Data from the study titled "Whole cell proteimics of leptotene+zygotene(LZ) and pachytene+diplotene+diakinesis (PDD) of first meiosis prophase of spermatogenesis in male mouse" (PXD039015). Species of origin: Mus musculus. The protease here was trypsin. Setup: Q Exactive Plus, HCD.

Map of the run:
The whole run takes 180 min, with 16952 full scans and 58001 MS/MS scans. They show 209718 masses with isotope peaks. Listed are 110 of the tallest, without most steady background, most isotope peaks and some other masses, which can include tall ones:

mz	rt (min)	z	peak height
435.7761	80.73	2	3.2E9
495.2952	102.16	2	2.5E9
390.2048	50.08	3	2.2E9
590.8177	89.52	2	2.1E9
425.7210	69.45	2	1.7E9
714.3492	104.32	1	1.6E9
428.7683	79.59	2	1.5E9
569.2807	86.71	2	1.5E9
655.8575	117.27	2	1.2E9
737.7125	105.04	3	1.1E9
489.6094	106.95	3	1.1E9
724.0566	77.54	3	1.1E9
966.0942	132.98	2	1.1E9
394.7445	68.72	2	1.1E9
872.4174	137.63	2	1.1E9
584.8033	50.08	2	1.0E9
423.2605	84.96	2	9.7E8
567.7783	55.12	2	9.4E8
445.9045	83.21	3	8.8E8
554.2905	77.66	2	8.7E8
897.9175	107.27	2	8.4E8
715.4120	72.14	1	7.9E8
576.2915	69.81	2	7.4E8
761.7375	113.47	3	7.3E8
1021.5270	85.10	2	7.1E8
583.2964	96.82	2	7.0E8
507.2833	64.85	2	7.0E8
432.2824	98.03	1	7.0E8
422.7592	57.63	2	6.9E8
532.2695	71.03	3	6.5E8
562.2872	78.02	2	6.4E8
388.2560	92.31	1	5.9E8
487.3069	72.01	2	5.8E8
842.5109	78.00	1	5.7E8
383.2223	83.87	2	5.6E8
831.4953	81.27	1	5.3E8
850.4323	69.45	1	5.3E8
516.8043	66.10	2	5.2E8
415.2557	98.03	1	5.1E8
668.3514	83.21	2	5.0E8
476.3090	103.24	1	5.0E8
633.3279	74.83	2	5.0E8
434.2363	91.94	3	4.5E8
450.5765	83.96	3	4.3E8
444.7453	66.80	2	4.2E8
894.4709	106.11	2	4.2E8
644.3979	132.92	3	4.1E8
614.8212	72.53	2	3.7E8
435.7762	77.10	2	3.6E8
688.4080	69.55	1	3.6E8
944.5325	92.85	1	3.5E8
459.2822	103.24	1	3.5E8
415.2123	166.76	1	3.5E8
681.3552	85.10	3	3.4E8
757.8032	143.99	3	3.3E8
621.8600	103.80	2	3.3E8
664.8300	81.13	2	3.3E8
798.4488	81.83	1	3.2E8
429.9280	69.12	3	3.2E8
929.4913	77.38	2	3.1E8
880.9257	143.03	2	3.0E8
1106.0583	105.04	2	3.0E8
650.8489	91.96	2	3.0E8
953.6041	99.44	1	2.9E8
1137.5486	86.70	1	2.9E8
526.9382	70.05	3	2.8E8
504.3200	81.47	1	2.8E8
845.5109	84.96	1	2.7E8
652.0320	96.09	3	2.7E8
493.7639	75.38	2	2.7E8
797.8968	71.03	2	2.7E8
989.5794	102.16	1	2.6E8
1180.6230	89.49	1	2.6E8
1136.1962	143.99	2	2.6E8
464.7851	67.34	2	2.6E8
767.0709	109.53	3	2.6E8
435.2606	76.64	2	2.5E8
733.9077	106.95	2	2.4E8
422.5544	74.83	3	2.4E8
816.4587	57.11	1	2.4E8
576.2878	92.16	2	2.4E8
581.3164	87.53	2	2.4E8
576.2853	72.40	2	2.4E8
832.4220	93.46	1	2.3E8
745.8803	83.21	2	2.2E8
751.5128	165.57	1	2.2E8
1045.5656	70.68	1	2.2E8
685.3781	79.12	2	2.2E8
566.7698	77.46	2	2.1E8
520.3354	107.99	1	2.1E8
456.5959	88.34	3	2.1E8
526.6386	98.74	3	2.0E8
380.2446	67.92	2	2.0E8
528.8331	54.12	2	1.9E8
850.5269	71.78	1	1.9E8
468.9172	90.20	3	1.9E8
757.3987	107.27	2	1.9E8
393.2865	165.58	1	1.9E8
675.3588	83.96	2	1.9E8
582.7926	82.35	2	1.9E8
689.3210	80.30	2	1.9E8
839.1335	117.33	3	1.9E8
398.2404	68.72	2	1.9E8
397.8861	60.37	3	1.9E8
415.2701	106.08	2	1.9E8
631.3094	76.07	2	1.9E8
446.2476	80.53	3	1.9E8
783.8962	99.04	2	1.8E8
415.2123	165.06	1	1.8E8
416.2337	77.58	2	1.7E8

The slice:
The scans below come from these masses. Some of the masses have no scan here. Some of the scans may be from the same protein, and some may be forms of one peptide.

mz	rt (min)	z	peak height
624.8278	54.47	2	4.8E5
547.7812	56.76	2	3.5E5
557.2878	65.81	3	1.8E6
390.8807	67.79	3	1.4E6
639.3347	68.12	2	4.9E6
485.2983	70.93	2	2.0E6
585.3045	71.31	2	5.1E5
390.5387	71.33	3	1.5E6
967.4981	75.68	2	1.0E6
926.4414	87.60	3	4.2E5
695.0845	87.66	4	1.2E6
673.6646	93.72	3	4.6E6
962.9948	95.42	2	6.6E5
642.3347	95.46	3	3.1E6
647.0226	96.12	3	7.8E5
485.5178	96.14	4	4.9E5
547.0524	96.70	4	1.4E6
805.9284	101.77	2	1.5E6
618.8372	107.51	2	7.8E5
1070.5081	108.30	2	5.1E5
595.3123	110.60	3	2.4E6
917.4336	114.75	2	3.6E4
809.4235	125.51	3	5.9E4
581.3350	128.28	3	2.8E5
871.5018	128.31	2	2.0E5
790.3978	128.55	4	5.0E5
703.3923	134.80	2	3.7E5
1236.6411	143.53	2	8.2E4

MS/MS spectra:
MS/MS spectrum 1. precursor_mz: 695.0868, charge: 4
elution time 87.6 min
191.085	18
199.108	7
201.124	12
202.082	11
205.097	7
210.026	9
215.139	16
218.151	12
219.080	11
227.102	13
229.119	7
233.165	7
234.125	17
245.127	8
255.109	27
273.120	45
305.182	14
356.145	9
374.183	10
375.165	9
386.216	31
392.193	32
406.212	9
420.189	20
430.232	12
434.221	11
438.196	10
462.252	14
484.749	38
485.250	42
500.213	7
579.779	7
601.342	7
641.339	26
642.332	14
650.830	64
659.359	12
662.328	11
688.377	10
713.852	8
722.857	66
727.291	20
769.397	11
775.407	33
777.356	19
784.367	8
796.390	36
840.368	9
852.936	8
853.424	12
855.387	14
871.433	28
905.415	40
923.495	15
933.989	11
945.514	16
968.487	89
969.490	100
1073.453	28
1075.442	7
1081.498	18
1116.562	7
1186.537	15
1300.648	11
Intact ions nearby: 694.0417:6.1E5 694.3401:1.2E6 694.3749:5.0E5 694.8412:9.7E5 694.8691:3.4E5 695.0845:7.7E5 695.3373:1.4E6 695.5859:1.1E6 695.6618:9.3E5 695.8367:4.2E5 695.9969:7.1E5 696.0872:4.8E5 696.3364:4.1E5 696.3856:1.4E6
Peaks accounted for: {"y3": 386.216, "y5": 601.342, "y6": 688.377, "y7": 775.407, "y9": 945.514, "y12": 1300.648, "y12^2": 650.830, "y12^3": 434.221, "y14^2": 722.857, "y15^2": 796.390, "y16^2": 852.936, "b2": 219.080, "b8": 784.367, "b11": 1073.453, "b12": 1186.537, "y14-H2O^2": 713.852, "y21-H2O^2": 1081.498, "a2": 191.085, "internal PEE": 356.145, "internal PPGGE": 438.196}
Best candidate: SMKPPGGESSDLFGSPEEGISSSKPNR 90%

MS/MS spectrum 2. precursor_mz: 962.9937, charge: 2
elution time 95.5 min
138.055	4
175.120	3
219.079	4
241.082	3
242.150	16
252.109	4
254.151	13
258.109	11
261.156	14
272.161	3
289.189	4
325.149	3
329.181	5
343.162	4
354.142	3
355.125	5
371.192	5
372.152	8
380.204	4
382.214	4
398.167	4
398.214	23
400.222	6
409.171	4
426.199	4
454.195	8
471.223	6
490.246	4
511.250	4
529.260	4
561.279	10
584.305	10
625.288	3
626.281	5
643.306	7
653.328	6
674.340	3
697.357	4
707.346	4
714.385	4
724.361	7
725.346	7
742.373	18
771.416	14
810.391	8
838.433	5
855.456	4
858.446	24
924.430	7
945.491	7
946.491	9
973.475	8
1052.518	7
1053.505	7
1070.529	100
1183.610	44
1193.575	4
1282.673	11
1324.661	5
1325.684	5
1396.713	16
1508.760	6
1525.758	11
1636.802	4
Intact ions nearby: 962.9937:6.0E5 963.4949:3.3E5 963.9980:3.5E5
Peaks accounted for: {"y2": 261.156, "y3": 398.214, "y4": 561.279, "y6": 771.416, "y7": 858.446, "y8": 973.475, "y9": 1070.529, "y10": 1183.610, "y11": 1282.673, "y12": 1396.713, "y13": 1525.758, "b3": 272.161, "b4": 400.222, "b5": 529.260, "b6": 643.306, "b7": 742.373, "b8": 855.456, "y3-H2O": 380.204, "y9-H2O": 1052.518, "y9-NH3": 1053.505, "y14-NH3": 1636.802, "b3-H2O": 254.151, "b4-H2O": 382.214, "b5-H2O": 511.250, "b6-H2O": 625.288, "b6-NH3": 626.281, "b7-H2O": 724.361, "b7-NH3": 725.346, "b8-NH3": 838.433, "internal IQ": 242.150, "internal HN": 252.109, "internal QE": 258.109, "internal ENV-H2O": 325.149, "internal SIQ": 329.181, "internal ENV": 343.162, "internal QEN-H2O": 354.142, "internal IQE": 371.192, "internal QEN": 372.152, "internal QENV": 471.223}
Best candidate: ASIQENVLPDSPLYHNK 99%

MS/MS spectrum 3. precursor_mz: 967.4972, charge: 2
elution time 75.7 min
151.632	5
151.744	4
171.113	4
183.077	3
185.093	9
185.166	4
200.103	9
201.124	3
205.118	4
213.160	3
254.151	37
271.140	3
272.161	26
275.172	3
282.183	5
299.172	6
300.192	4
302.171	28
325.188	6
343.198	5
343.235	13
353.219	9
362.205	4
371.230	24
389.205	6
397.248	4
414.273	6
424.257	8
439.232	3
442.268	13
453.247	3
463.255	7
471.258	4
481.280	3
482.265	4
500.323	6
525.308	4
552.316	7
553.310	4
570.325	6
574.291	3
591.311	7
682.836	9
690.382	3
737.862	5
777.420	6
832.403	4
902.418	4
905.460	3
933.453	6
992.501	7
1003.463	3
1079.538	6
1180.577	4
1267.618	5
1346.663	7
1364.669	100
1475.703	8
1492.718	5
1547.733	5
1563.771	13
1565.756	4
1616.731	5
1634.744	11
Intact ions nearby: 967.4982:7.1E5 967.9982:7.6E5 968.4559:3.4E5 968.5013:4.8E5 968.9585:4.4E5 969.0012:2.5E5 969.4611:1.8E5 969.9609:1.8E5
Peaks accounted for: {"y3": 275.172, "y4": 362.205, "y5": 463.255, "y6": 591.311, "y7": 690.382, "y8": 777.420, "y9": 905.460, "y10": 992.501, "y11": 1079.538, "y12": 1180.577, "y13": 1267.618, "y14": 1364.669, "y14^2": 682.836, "y15": 1492.718, "y16": 1563.771, "b3": 272.161, "b4": 371.230, "b5": 442.268, "b6": 570.325, "y2-NH3": 201.124, "y6-NH3": 574.291, "y14-H2O": 1346.663, "y15-NH3": 1475.703, "y15-H2O^2": 737.862, "b3-H2O": 254.151, "b4-H2O": 353.219, "b5-H2O": 424.257, "b6-H2O": 552.316, "a4": 343.235, "a5": 414.273, "internal VA": 171.113, "internal PS": 185.093, "internal LV-CO": 185.166, "internal AQ": 200.103, "internal LV": 213.160, "internal SLV-H2O": 282.183, "internal VAQ": 299.172, "internal SLV": 300.192}
Best candidate: ASLVAQPSTSSQSVQTSGAK 99%

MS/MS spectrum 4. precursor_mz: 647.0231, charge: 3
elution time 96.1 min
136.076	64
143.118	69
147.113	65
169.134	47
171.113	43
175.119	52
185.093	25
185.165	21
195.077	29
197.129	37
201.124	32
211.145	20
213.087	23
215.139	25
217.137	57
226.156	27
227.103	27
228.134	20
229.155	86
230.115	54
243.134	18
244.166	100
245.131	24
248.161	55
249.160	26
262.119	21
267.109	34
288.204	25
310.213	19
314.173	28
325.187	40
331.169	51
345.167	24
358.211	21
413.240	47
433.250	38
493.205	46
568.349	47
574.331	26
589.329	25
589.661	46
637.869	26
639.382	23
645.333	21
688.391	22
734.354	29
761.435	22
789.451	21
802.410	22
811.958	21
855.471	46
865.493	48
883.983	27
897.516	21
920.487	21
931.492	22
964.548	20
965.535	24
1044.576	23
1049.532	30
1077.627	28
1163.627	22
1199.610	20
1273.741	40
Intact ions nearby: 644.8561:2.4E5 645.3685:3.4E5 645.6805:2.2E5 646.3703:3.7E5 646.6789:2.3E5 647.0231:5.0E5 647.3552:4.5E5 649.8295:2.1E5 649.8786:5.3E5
Peaks accounted for: {"y1": 147.113, "y8": 897.516, "y10^2": 574.331, "y13^2": 761.435, "y14^2": 811.958, "y15^2": 855.471, "b2": 230.115, "b2-NH3": 213.087}
Best candidate: TQSTNFLIHHLTALSQK 90%

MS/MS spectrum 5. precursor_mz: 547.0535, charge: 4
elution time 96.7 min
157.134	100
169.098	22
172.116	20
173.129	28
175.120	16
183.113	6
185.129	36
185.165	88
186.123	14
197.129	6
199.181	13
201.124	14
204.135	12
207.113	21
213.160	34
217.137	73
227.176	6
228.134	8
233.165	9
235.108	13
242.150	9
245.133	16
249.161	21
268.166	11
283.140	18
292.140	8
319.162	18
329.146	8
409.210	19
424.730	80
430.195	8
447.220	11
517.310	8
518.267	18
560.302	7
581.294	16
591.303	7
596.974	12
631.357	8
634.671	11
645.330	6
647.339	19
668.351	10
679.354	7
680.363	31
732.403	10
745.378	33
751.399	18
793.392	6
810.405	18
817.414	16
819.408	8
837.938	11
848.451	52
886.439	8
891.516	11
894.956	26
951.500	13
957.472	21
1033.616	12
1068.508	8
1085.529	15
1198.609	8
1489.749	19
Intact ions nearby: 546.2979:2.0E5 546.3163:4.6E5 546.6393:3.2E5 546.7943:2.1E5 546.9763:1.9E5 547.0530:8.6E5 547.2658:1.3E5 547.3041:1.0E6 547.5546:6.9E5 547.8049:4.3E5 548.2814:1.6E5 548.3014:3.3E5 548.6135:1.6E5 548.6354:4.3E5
Peaks accounted for: {"y3": 319.162, "y4": 447.220, "y5": 560.302, "y6": 647.339, "y7": 810.405, "y8": 957.472, "y9": 1085.529, "y10": 1198.609, "y13": 1489.749, "y13^2": 745.378, "y15^2": 837.938, "y16^2": 894.956, "y16^3": 596.974, "y17^2": 951.500, "y17^3": 634.671, "b2": 185.129, "b19^3": 680.363, "y4-NH3": 430.195, "y9-NH3": 1068.508, "y10-NH3^2": 591.303, "y16-NH3^2": 886.439, "a2": 157.134, "internal PGH": 292.140}
Best candidate: ALVLNGKPGHLQFYSLQGDK 98%

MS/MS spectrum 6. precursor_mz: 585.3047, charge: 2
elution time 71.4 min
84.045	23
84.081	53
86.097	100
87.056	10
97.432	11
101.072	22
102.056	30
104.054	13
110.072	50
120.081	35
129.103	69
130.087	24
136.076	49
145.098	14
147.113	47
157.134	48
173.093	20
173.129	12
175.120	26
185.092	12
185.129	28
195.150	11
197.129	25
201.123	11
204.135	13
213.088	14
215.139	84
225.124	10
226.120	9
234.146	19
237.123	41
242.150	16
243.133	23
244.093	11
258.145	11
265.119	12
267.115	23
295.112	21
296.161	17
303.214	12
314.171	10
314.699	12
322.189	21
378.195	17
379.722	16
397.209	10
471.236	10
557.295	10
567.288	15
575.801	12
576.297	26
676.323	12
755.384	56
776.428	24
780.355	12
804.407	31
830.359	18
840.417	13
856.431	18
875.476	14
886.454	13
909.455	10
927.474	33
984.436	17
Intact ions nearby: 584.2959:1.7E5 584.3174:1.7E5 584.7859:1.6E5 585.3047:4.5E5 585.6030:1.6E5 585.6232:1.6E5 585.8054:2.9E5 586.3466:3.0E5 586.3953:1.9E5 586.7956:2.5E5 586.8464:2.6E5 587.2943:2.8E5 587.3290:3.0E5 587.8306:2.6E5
Peaks accounted for: {"y1": 147.113, "y2": 234.146, "y6": 755.384, "y6^2": 378.195, "y7": 856.431, "y8": 927.474, "b2": 243.133, "b3": 314.171, "y1-H2O": 129.103, "y1-NH3": 130.087, "y8-H2O": 909.455, "b2-H2O": 225.124, "b3-H2O": 296.161, "b4-H2O": 397.209, "a1": 102.056, "a2": 215.139, "parent-H2O^2": 576.297, "immonium E-H2O": 84.045, "immonium K-NH3": 84.081, "immonium L/I": 86.097, "immonium H": 110.072}
Best candidate: EIATPTHWSK 99%

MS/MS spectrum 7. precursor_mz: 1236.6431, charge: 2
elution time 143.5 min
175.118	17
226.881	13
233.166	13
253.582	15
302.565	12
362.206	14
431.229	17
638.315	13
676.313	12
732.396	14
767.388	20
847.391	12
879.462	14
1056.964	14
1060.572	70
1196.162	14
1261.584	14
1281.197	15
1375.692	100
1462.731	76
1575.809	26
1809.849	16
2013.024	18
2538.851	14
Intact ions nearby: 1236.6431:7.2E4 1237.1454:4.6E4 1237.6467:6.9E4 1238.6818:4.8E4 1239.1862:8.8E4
Peaks accounted for: {"y7": 767.388, "y10": 1060.572, "y12": 1375.692, "y13": 1462.731, "y14": 1575.809, "b3": 362.206, "b7-H2O": 732.396, "b8-H2O": 879.462, "a2": 233.166}
Best candidate: LFTVTTSFLSPW(diox)PPVVTDASFK 40% or anything else 60%

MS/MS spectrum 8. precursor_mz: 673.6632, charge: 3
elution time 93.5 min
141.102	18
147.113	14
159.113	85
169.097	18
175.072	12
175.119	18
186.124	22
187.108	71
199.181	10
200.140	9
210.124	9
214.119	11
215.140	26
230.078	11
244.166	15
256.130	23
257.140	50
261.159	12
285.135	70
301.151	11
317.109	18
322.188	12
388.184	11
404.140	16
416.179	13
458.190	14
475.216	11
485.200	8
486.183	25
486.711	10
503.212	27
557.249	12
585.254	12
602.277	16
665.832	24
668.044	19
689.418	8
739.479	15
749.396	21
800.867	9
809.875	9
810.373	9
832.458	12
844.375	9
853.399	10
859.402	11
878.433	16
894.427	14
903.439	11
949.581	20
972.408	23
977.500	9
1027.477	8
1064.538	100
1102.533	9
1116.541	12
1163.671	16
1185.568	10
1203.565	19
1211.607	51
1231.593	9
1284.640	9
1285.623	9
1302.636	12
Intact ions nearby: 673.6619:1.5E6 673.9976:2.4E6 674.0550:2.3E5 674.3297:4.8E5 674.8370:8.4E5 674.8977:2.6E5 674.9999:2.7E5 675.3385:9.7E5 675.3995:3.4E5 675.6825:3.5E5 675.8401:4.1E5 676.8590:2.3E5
Peaks accounted for: {"y2": 215.140, "b2": 187.108, "b5": 503.212, "b6": 602.277, "b15^2": 809.875, "b16^2": 859.402, "b2-H2O": 169.097, "b3-H2O": 256.130, "b5-H2O": 485.200, "b5-NH3": 486.183, "b6-NH3": 585.254, "b15-H2O^2": 800.867, "a2": 159.113, "a5": 475.216, "internal SDN": 317.109, "internal SSDN": 404.140, "internal SDNV": 416.179, "b15^2 13C": 810.373}
Best candidate: VSSDNVADLHDKYSSVSVP 90%

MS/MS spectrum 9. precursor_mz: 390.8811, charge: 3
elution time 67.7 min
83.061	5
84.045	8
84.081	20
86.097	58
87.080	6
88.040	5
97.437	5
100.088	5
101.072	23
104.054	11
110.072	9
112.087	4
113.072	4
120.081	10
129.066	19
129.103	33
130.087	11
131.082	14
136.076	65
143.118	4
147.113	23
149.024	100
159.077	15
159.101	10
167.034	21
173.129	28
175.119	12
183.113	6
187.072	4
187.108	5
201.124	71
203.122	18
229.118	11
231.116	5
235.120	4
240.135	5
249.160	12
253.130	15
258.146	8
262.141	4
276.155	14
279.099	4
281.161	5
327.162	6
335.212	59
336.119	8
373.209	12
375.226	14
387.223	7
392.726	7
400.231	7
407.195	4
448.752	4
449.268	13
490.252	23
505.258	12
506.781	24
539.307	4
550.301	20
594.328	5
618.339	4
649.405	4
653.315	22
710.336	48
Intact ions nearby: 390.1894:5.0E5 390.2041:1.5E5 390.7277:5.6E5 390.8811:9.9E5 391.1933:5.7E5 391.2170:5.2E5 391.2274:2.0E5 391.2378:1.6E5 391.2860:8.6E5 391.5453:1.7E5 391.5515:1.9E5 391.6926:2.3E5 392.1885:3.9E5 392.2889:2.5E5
Peaks accounted for: {"y1": 175.119, "y3": 400.231, "y5^2": 335.212, "y6^2": 392.726, "y7^2": 449.268, "y8^2": 506.781, "y9^2": 550.301, "b2": 159.077, "y4-NH3": 539.307, "b9-NH3^2": 490.252, "a2": 131.082, "immonium Q-NH3": 84.045, "immonium L/I": 86.097, "immonium D": 88.040, "immonium Q": 101.072, "immonium R-NH3": 112.087}
Best candidate: ASDLDIRPQR 99%

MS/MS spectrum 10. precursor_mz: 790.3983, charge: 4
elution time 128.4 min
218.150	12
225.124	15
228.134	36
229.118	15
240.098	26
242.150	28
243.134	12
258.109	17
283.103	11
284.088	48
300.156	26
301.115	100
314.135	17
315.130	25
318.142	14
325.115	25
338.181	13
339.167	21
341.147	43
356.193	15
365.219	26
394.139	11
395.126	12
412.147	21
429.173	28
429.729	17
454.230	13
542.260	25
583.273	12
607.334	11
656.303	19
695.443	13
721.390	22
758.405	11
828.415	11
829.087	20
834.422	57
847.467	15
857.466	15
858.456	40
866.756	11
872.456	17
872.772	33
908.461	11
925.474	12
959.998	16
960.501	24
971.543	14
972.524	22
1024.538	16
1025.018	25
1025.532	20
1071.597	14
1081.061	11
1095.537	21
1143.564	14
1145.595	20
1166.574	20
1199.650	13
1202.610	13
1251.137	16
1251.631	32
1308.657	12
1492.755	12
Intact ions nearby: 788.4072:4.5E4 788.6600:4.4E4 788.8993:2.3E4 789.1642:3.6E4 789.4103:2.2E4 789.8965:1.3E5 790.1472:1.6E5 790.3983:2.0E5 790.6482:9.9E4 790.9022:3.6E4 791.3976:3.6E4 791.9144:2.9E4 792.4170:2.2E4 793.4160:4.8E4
Peaks accounted for: nothing assigned
Best candidate: unknown

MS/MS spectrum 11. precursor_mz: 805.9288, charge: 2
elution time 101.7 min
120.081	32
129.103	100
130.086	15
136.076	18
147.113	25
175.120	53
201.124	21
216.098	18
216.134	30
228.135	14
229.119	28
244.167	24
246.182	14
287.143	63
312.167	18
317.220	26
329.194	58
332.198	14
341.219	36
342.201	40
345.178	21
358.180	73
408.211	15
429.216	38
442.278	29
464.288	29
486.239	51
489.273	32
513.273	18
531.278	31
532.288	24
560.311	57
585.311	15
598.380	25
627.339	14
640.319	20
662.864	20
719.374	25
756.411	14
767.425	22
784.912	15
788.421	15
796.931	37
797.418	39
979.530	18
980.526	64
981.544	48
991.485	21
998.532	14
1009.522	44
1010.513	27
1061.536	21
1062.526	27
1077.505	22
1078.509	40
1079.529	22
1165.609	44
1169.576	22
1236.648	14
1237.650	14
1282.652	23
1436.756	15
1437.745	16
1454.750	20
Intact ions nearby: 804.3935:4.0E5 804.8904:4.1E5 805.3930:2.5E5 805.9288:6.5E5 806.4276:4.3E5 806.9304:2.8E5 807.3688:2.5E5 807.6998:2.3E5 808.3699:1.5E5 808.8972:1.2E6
Peaks accounted for: {"y1": 175.120, "y3": 329.194, "y4": 442.278, "y5": 598.380, "y13^2": 627.339, "y14^2": 662.864, "b2": 287.143, "b3": 358.180, "b4": 429.216, "b5": 486.239, "b6": 585.311, "b12": 1169.576, "b13": 1282.652, "y3-NH3": 312.167, "y7-NH3": 767.425, "y10-NH3": 1009.522, "y12-NH3": 1165.609, "y13-NH3": 1236.648, "parent-NH3^2": 797.418, "internal AGV": 228.135, "y13-NH3 13C": 1237.650}
Best candidate: (ac)-MLAAGVGGQGERLPGR 99%

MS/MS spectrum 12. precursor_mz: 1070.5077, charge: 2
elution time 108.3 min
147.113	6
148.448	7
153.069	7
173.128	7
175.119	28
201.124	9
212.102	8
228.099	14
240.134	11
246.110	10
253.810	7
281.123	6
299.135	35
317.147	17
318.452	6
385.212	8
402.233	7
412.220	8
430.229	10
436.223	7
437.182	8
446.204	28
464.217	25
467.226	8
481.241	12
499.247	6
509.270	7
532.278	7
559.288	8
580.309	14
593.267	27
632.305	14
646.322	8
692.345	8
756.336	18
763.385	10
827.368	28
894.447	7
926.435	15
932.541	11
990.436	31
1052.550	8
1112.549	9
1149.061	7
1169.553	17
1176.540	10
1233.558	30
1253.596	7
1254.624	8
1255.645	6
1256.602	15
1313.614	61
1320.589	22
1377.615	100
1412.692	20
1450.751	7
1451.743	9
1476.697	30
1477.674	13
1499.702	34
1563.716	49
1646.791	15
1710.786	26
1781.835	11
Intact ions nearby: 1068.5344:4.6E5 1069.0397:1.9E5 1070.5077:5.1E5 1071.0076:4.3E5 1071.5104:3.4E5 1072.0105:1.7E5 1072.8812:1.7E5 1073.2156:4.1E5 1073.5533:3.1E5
Peaks accounted for: {"y1": 175.119, "y3": 437.182, "y5": 593.267, "y6": 756.336, "y7": 827.368, "y8": 990.436, "y10": 1176.540, "y11": 1233.558, "y12": 1320.589, "y13": 1377.615, "y14": 1476.697, "y15": 1563.716, "y16": 1710.786, "y17": 1781.835, "b2": 201.124, "b5": 430.229, "y8-CH4SO": 926.435, "y11-CH4SO": 1169.553, "y13-CH4SO": 1313.614, "y14-CH4SO": 1412.692, "y16-CH4SO": 1646.791, "b3-H2O": 240.134, "b5-H2O": 412.220, "b6-H2O": 559.288, "b7-H2O": 646.322, "a2": 173.128, "a5": 402.233, "internal SGT-H2O": 228.099, "internal SGT": 246.110, "internal SGTA": 317.147}
Best candidate: ISGTAFSVGSGSVYAYGVM(ox)DR 99%

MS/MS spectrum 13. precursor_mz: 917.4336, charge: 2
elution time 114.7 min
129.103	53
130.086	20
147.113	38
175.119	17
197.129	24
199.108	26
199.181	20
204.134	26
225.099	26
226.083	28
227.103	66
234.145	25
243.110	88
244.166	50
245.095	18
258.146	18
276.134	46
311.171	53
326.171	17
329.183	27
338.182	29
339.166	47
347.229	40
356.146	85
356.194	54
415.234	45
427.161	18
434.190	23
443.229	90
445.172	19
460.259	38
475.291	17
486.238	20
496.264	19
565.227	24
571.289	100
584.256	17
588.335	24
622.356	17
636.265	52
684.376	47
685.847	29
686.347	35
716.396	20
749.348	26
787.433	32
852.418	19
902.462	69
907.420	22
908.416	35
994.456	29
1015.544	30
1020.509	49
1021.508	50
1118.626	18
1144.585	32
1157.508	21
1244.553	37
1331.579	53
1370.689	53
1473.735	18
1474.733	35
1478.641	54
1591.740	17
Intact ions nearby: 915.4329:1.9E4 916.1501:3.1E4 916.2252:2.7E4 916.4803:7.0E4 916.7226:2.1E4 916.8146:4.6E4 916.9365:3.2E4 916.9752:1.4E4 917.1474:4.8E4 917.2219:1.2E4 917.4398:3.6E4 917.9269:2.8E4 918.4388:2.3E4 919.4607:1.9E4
Peaks accounted for: {"y1": 147.113, "y2": 204.134, "y4": 434.190, "y5": 565.227, "y6": 636.265, "y7": 749.348, "y9": 907.420, "y10": 994.456, "y11": 1157.508, "y12": 1244.553, "y13": 1331.579, "y14": 1478.641, "y15": 1591.740, "b2": 243.110, "b3": 356.194, "y1-H2O": 129.103, "y1-NH3": 130.086, "b2-H2O": 225.099, "b2-NH3": 226.083, "b3-H2O": 338.182, "b3-NH3": 339.166, "b4-NH3": 486.238, "parent-H2O^2": 908.416}
Best candidate: QNIFSSYSSALAMDDGK 90%

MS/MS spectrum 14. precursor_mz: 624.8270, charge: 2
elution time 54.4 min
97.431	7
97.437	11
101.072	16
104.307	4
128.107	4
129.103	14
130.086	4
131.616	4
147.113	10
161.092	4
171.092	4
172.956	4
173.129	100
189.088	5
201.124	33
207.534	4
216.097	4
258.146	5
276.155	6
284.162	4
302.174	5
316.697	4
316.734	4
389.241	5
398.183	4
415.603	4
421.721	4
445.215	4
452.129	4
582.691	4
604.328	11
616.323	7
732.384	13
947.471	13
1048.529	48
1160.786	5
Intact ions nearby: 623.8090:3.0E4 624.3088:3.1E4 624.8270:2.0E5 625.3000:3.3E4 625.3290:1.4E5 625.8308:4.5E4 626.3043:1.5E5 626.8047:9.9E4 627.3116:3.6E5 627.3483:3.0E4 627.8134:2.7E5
Peaks accounted for: {"y1": 147.113, "y2": 276.155, "y3": 389.241, "y5": 604.328, "y6": 732.384, "y8": 947.471, "y9": 1048.529, "b2": 201.124, "b3": 302.174, "y1-H2O": 129.103, "y1-NH3": 130.086, "y2-H2O": 258.146, "y7-H2O^2": 421.721, "b3-H2O": 284.162, "a2": 173.129, "parent-NH3^2": 616.323, "internal TS-CO": 161.092, "internal TS": 189.088, "internal SQ": 216.097, "immonium Q": 101.072}
Best candidate: TVTSQQSQIEK 99%

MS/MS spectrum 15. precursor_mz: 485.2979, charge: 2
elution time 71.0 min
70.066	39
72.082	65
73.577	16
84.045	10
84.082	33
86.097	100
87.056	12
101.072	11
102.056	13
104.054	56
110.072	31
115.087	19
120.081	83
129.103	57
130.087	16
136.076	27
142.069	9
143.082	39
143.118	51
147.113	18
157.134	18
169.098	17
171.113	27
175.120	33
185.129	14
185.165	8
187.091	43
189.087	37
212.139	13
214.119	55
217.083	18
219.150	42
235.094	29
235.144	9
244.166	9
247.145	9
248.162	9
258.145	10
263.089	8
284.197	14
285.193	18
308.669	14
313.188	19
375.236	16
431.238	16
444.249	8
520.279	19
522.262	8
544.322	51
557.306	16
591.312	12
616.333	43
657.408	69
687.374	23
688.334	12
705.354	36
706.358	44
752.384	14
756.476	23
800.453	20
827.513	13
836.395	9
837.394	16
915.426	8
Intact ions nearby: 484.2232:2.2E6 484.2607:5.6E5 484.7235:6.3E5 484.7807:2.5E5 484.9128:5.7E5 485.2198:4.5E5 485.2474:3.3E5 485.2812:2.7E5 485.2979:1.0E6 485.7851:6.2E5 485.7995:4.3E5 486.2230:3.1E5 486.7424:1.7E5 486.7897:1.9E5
Peaks accounted for: {"y1": 175.120, "y3": 431.238, "y4": 544.322, "y5": 657.408, "y6": 756.476, "y7": 827.513, "b2": 143.082, "b3": 214.119, "b4": 313.188, "a2": 115.087, "a4": 285.193, "internal AVI": 284.197, "immonium V": 72.082, "immonium Q-NH3": 84.045, "immonium L/I": 86.097, "immonium Q": 101.072}
Best candidate: AAAVIIQQR 99%
Apparently also in the isolation window: MMNTDLSR, 2+, precursor 484.22. Ions: b2 263.089, y3 375.236, y5 591.312, y6 705.354, y7 836.395

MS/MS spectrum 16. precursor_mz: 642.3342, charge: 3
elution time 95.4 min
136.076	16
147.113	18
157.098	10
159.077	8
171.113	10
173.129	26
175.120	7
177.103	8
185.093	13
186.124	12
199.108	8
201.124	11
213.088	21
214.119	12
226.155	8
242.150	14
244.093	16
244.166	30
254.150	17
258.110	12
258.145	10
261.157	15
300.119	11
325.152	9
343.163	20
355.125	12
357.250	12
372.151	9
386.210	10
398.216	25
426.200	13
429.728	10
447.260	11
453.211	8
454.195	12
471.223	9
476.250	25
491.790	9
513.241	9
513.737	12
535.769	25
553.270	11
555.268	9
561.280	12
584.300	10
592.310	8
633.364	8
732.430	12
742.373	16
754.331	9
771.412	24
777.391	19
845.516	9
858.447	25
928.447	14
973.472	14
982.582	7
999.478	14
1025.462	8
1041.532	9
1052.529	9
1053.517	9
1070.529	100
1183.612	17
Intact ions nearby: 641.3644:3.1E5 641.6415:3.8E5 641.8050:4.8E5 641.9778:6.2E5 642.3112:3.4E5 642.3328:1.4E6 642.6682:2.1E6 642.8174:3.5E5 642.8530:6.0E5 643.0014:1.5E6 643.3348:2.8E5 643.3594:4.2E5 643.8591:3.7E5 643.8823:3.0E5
Same neutral mass as scan 2, at another charge and at about the same time. Shared peaks include that scan's y2, y3, y4, y6, y7, y8, y9 and y10.
Peaks accounted for: {"y1": 147.113, "y2": 261.157, "y3": 398.216, "y4": 561.280, "y6": 771.412, "y6^2": 386.210, "y7": 858.447, "y7^2": 429.728, "y8": 973.472, "y9": 1070.529, "y9^2": 535.769, "y10": 1183.612, "y10^2": 592.310, "b2": 159.077, "b7": 742.373, "b3-H2O": 254.150, "a3": 244.166, "internal SP-CO": 157.098, "internal SI-CO": 173.129, "internal SP": 185.093, "internal NV-CO": 186.124, "internal SI": 201.124, "internal PD": 213.088, "internal NV": 214.119, "internal IQ": 242.150, "internal EN": 244.093, "internal QE": 258.110, "internal PDS": 300.119, "internal ENV-H2O": 325.152, "internal ENV": 343.163, "internal QEN": 372.151, "internal QENV": 471.223, "immonium Y": 136.076}
Best candidate: ASIQENVLPDSPLYHNK 99%

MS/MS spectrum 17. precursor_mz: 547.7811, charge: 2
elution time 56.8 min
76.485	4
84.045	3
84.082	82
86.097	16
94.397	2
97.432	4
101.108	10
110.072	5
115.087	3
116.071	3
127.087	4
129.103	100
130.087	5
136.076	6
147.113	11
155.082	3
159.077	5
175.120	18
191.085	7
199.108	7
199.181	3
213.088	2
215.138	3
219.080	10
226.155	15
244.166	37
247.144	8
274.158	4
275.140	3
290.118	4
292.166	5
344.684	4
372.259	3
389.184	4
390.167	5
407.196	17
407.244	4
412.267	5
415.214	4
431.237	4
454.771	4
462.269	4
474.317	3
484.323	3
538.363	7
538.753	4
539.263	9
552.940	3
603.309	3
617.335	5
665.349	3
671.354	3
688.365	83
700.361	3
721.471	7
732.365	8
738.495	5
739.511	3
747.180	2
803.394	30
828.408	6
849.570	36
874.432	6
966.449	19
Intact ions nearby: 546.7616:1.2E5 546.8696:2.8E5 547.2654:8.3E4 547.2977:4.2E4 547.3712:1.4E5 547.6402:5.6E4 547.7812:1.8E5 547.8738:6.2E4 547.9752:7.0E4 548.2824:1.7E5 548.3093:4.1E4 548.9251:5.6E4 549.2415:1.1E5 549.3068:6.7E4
Peaks accounted for: {"y1": 175.120, "y4": 462.269, "y6": 688.365, "y6^2": 344.684, "y7": 803.394, "y8": 966.449, "b2": 292.166, "b3": 407.196, "b2-H2O": 274.158, "b2-NH3": 275.140, "b3-H2O": 389.184, "b3-NH3": 390.167, "a1": 101.108, "parent-NH3^2": 539.263, "immonium E-H2O": 84.045, "immonium K-NH3": 84.082, "immonium L/I": 86.097, "immonium Y": 136.076}
Best candidate: KYDPELSSR 99%

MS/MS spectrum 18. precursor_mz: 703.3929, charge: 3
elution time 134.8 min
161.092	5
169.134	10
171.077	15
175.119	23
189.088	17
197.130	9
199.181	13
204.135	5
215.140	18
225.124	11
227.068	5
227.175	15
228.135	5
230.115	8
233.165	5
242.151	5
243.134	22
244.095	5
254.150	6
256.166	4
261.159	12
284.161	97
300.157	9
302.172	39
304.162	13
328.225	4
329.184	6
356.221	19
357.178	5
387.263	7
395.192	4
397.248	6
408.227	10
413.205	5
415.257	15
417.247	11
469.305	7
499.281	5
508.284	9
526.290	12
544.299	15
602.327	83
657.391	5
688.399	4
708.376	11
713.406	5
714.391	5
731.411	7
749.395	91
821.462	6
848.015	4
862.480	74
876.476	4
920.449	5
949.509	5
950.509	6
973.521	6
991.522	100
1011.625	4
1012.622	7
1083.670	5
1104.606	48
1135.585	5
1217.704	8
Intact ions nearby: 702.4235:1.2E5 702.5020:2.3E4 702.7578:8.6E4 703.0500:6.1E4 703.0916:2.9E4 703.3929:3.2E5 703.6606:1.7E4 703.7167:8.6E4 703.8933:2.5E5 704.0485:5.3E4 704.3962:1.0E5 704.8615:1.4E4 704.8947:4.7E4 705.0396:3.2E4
Peaks accounted for: nothing assigned
Best candidate: none found

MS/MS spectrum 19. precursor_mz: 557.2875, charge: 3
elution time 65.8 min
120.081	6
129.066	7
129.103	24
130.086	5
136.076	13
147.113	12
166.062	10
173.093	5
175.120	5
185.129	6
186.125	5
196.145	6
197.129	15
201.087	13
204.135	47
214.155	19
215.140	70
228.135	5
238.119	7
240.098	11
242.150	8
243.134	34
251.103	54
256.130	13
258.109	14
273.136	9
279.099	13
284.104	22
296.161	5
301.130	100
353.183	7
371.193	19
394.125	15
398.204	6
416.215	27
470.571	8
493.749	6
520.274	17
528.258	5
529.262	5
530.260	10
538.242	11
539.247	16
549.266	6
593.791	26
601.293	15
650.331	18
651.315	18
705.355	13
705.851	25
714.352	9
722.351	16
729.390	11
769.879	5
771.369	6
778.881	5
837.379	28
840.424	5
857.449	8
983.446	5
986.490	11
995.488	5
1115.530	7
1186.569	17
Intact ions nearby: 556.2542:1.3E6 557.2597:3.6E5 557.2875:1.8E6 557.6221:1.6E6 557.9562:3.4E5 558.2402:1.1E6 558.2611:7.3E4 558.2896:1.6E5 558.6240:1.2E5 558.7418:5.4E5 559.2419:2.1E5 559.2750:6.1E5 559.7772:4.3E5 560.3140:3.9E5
Peaks accounted for: {"y1": 147.113, "y2": 204.135, "y4": 416.215, "y5": 530.260, "y6": 601.293, "y7": 729.390, "y8": 857.449, "y9": 986.490, "y9^2": 493.749, "y10": 1115.530, "y11": 1186.569, "y11^2": 593.791, "y12^2": 650.331, "y14^2": 778.881, "b2": 243.134, "b3": 371.193, "y1-H2O": 129.103, "y1-NH3": 130.086, "y2-H2O": 186.125, "y4-H2O": 398.204, "y8-NH3": 840.424, "y10-H2O^2": 549.266, "y13-H2O^2": 705.355, "y13-NH3^2": 705.851, "y14-H2O^2": 769.879, "b3-H2O": 353.183, "a2": 215.140, "internal AE-CO": 173.093, "internal IA": 185.129, "internal AE": 201.087, "internal QI-CO": 214.155, "internal EQ-H2O": 240.098, "internal QI": 242.150, "internal EQ": 258.109}
Best candidate: LEQIAEEQKANPDGK 99%
Apparently also in the isolation window: DYDAMGSQTK, 2+, precursor 558.24. Ions: b2 279.099, b3 394.125, y5 520.274, y6 651.315, y7 722.351, y8 837.379

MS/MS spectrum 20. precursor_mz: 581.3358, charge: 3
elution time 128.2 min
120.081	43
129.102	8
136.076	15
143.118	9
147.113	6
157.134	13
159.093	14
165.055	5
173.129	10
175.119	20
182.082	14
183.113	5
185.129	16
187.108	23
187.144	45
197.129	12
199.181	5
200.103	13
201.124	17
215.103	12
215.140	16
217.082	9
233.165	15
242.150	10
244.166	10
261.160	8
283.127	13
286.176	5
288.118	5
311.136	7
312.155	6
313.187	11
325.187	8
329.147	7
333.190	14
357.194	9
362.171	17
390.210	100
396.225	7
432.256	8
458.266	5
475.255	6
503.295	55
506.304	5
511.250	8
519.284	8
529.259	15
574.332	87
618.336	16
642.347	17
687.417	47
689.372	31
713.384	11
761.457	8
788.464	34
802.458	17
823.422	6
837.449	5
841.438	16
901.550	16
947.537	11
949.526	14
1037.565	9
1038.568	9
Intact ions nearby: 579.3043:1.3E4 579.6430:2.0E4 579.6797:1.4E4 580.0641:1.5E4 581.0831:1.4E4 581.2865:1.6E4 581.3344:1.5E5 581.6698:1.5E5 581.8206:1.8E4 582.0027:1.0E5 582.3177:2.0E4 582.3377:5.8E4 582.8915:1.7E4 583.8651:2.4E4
Peaks accounted for: {"y1": 175.119, "y3": 333.190, "y4": 390.210, "y5": 503.295, "y6": 574.332, "y7": 687.417, "y8": 788.464, "y9": 901.550, "b2": 201.124, "b5": 529.259, "b6": 642.347, "b7": 713.384, "b8": 841.438, "y10-H2O^2": 506.304, "b2-H2O": 183.113, "b3-H2O": 312.155, "b5-H2O": 511.250, "b10-H2O": 1037.565, "a2": 173.129, "internal LA-CO": 157.134, "internal LA": 185.129, "internal LT-CO": 187.144, "internal LT-H2O": 197.129, "internal AQ": 200.103, "internal LT": 215.140, "internal SE": 217.082, "internal QL": 242.150, "internal TLA": 286.176, "internal SEA": 288.118, "internal EAQ-H2O": 311.136, "internal AQL": 313.187, "internal EAQ": 329.147, "b10-H2O 13C": 1038.568}
Best candidate: LSEAQLAQLTLALGSAR 99%

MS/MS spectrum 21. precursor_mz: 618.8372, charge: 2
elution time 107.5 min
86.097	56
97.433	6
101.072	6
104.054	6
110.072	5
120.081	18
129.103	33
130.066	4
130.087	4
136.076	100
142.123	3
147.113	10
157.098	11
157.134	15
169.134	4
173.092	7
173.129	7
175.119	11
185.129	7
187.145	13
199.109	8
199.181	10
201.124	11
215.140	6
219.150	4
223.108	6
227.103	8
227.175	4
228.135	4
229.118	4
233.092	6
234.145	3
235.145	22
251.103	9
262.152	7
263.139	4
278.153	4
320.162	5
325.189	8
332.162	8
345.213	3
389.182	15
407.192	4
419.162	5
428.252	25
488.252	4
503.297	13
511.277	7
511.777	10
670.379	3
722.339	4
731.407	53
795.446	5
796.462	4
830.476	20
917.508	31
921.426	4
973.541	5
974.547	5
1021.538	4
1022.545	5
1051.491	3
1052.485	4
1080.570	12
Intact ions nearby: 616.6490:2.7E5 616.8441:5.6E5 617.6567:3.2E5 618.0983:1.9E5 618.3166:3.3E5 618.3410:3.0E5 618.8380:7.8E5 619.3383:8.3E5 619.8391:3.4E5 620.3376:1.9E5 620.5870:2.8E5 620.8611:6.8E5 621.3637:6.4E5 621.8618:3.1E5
Peaks accounted for: {"y1": 175.119, "y2": 262.152, "y4": 503.297, "y6": 731.407, "y7": 830.476, "y8": 917.508, "y9": 1080.570, "b2": 157.098, "b3": 320.162, "b4": 407.192, "b4-H2O": 389.182, "b5-H2O": 488.252, "a2": 129.103, "internal LS-CO": 173.129, "internal LS": 201.124, "internal YS-CO": 223.108, "internal ID": 229.118, "internal YS-H2O": 233.092, "internal VY-CO": 235.145, "internal YS": 251.103, "internal VY": 263.139, "immonium L/I": 86.097, "immonium Q": 101.072, "immonium Y": 136.076}
Best candidate: GVYSVIDQLSR 99%

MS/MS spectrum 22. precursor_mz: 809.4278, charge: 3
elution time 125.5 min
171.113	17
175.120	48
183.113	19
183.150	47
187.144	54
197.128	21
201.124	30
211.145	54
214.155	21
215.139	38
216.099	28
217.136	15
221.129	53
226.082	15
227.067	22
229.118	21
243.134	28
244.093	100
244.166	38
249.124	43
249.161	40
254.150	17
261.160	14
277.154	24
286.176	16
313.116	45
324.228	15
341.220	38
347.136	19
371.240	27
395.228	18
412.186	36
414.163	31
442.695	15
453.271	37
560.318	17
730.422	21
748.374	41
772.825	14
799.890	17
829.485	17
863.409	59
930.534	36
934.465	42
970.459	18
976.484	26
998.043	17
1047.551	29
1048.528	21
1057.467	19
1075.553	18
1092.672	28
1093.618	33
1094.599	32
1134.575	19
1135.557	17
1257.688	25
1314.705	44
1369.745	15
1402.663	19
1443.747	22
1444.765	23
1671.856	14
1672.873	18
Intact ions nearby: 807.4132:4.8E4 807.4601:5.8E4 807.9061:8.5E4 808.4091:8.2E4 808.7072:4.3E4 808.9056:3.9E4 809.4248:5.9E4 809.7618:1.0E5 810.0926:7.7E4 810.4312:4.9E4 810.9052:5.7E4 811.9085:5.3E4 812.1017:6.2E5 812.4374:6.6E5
Peaks accounted for: {"y3": 395.228, "y8": 934.465, "y9": 1047.551, "y11": 1257.688, "y12": 1314.705, "y13": 1443.747, "y15": 1671.856, "y18^2": 998.043, "b2": 244.093, "y2-NH3": 277.154, "b2-H2O": 226.082, "b2-NH3": 227.067, "b3-H2O": 313.116, "b4-H2O": 414.163, "a2": 216.099, "internal PII": 324.228, "internal PIIE": 453.271, "y15 13C": 1672.873}
Best candidate: DQSTPIIEVEGPLLSDTHVTFK 90%

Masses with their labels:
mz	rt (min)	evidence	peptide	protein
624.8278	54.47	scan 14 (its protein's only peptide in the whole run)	TVTSQQSQIEK	Tex9 (rests on one peptide)
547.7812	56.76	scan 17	KYDPELSSR	Myo9a
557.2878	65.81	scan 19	LEQIAEEQKANPDGK	Raly
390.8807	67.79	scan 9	ASDLDIRPQR	Myo9a
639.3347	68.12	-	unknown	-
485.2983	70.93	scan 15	AAAVIIQQR	Myo9a
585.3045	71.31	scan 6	EIATPTHWSK	Ccar1
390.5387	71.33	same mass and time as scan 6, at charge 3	EIATPTHWSK	Ccar1
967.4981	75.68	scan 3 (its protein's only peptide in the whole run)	ASLVAQPSTSSQSVQTSGAK	Saysd1 (rests on one peptide)
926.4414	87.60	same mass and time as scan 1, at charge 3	SMKPPGGESSDLFGSPEEGISSSKPNR	Jpt2
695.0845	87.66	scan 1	SMKPPGGESSDLFGSPEEGISSSKPNR	Jpt2
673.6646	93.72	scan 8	VSSDNVADLHDKYSSVSVP	Psmb5
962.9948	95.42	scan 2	ASIQENVLPDSPLYHNK	Smpd4
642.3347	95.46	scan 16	ASIQENVLPDSPLYHNK	Smpd4
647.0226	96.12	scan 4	TQSTNFLIHHLTALSQK	Myo9a
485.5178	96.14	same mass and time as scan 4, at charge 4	TQSTNFLIHHLTALSQK	Myo9a
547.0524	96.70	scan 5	ALVLNGKPGHLQFYSLQGDK	Wdr75
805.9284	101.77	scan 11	(ac)-MLAAGVGGQGERLPGR	Sap18b
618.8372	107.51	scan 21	GVYSVIDQLSR	Myo9a
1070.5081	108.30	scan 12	ISGTAFSVGSGSVYAYGVM(ox)DR	Psmb5
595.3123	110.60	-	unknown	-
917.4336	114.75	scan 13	QNIFSSYSSALAMDDGK	Myo9a
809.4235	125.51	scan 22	DQSTPIIEVEGPLLSDTHVTFK	Nr2c2
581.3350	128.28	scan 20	LSEAQLAQLTLALGSAR	Smpd4
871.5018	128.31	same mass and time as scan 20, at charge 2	LSEAQLAQLTLALGSAR	Smpd4
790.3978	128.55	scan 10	unknown	-
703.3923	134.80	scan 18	unknown	-
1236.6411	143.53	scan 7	LFTVTTSFLSPW(diox)PPVVTDASFK (only a guess)	Smpd4, if the peptide is right

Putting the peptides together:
- Scans 2, 16 and 20: 2 peptides of Sphingomyelin phosphodiesterase 4 (Smpd4, Q6ZPR5). These scans cover residues 120-136 and 628-644 of its 823 residues. Scan 7 may belong here too.
- Scans 4, 9, 13, 15, 17 and 21: 6 peptides of Unconventional myosin-IXa (Myo9a, Q8C170). These scans cover residues 246-262, 1100-1108, 1749-1758, 1905-1921, 2053-2061 and 2171-2181 of its 2542 residues.
- Scans 8 and 12: 2 peptides of Proteasome subunit beta type-5 (Psmb5, O55234). These scans cover residues 180-200 and 246-264 of its 264 residues.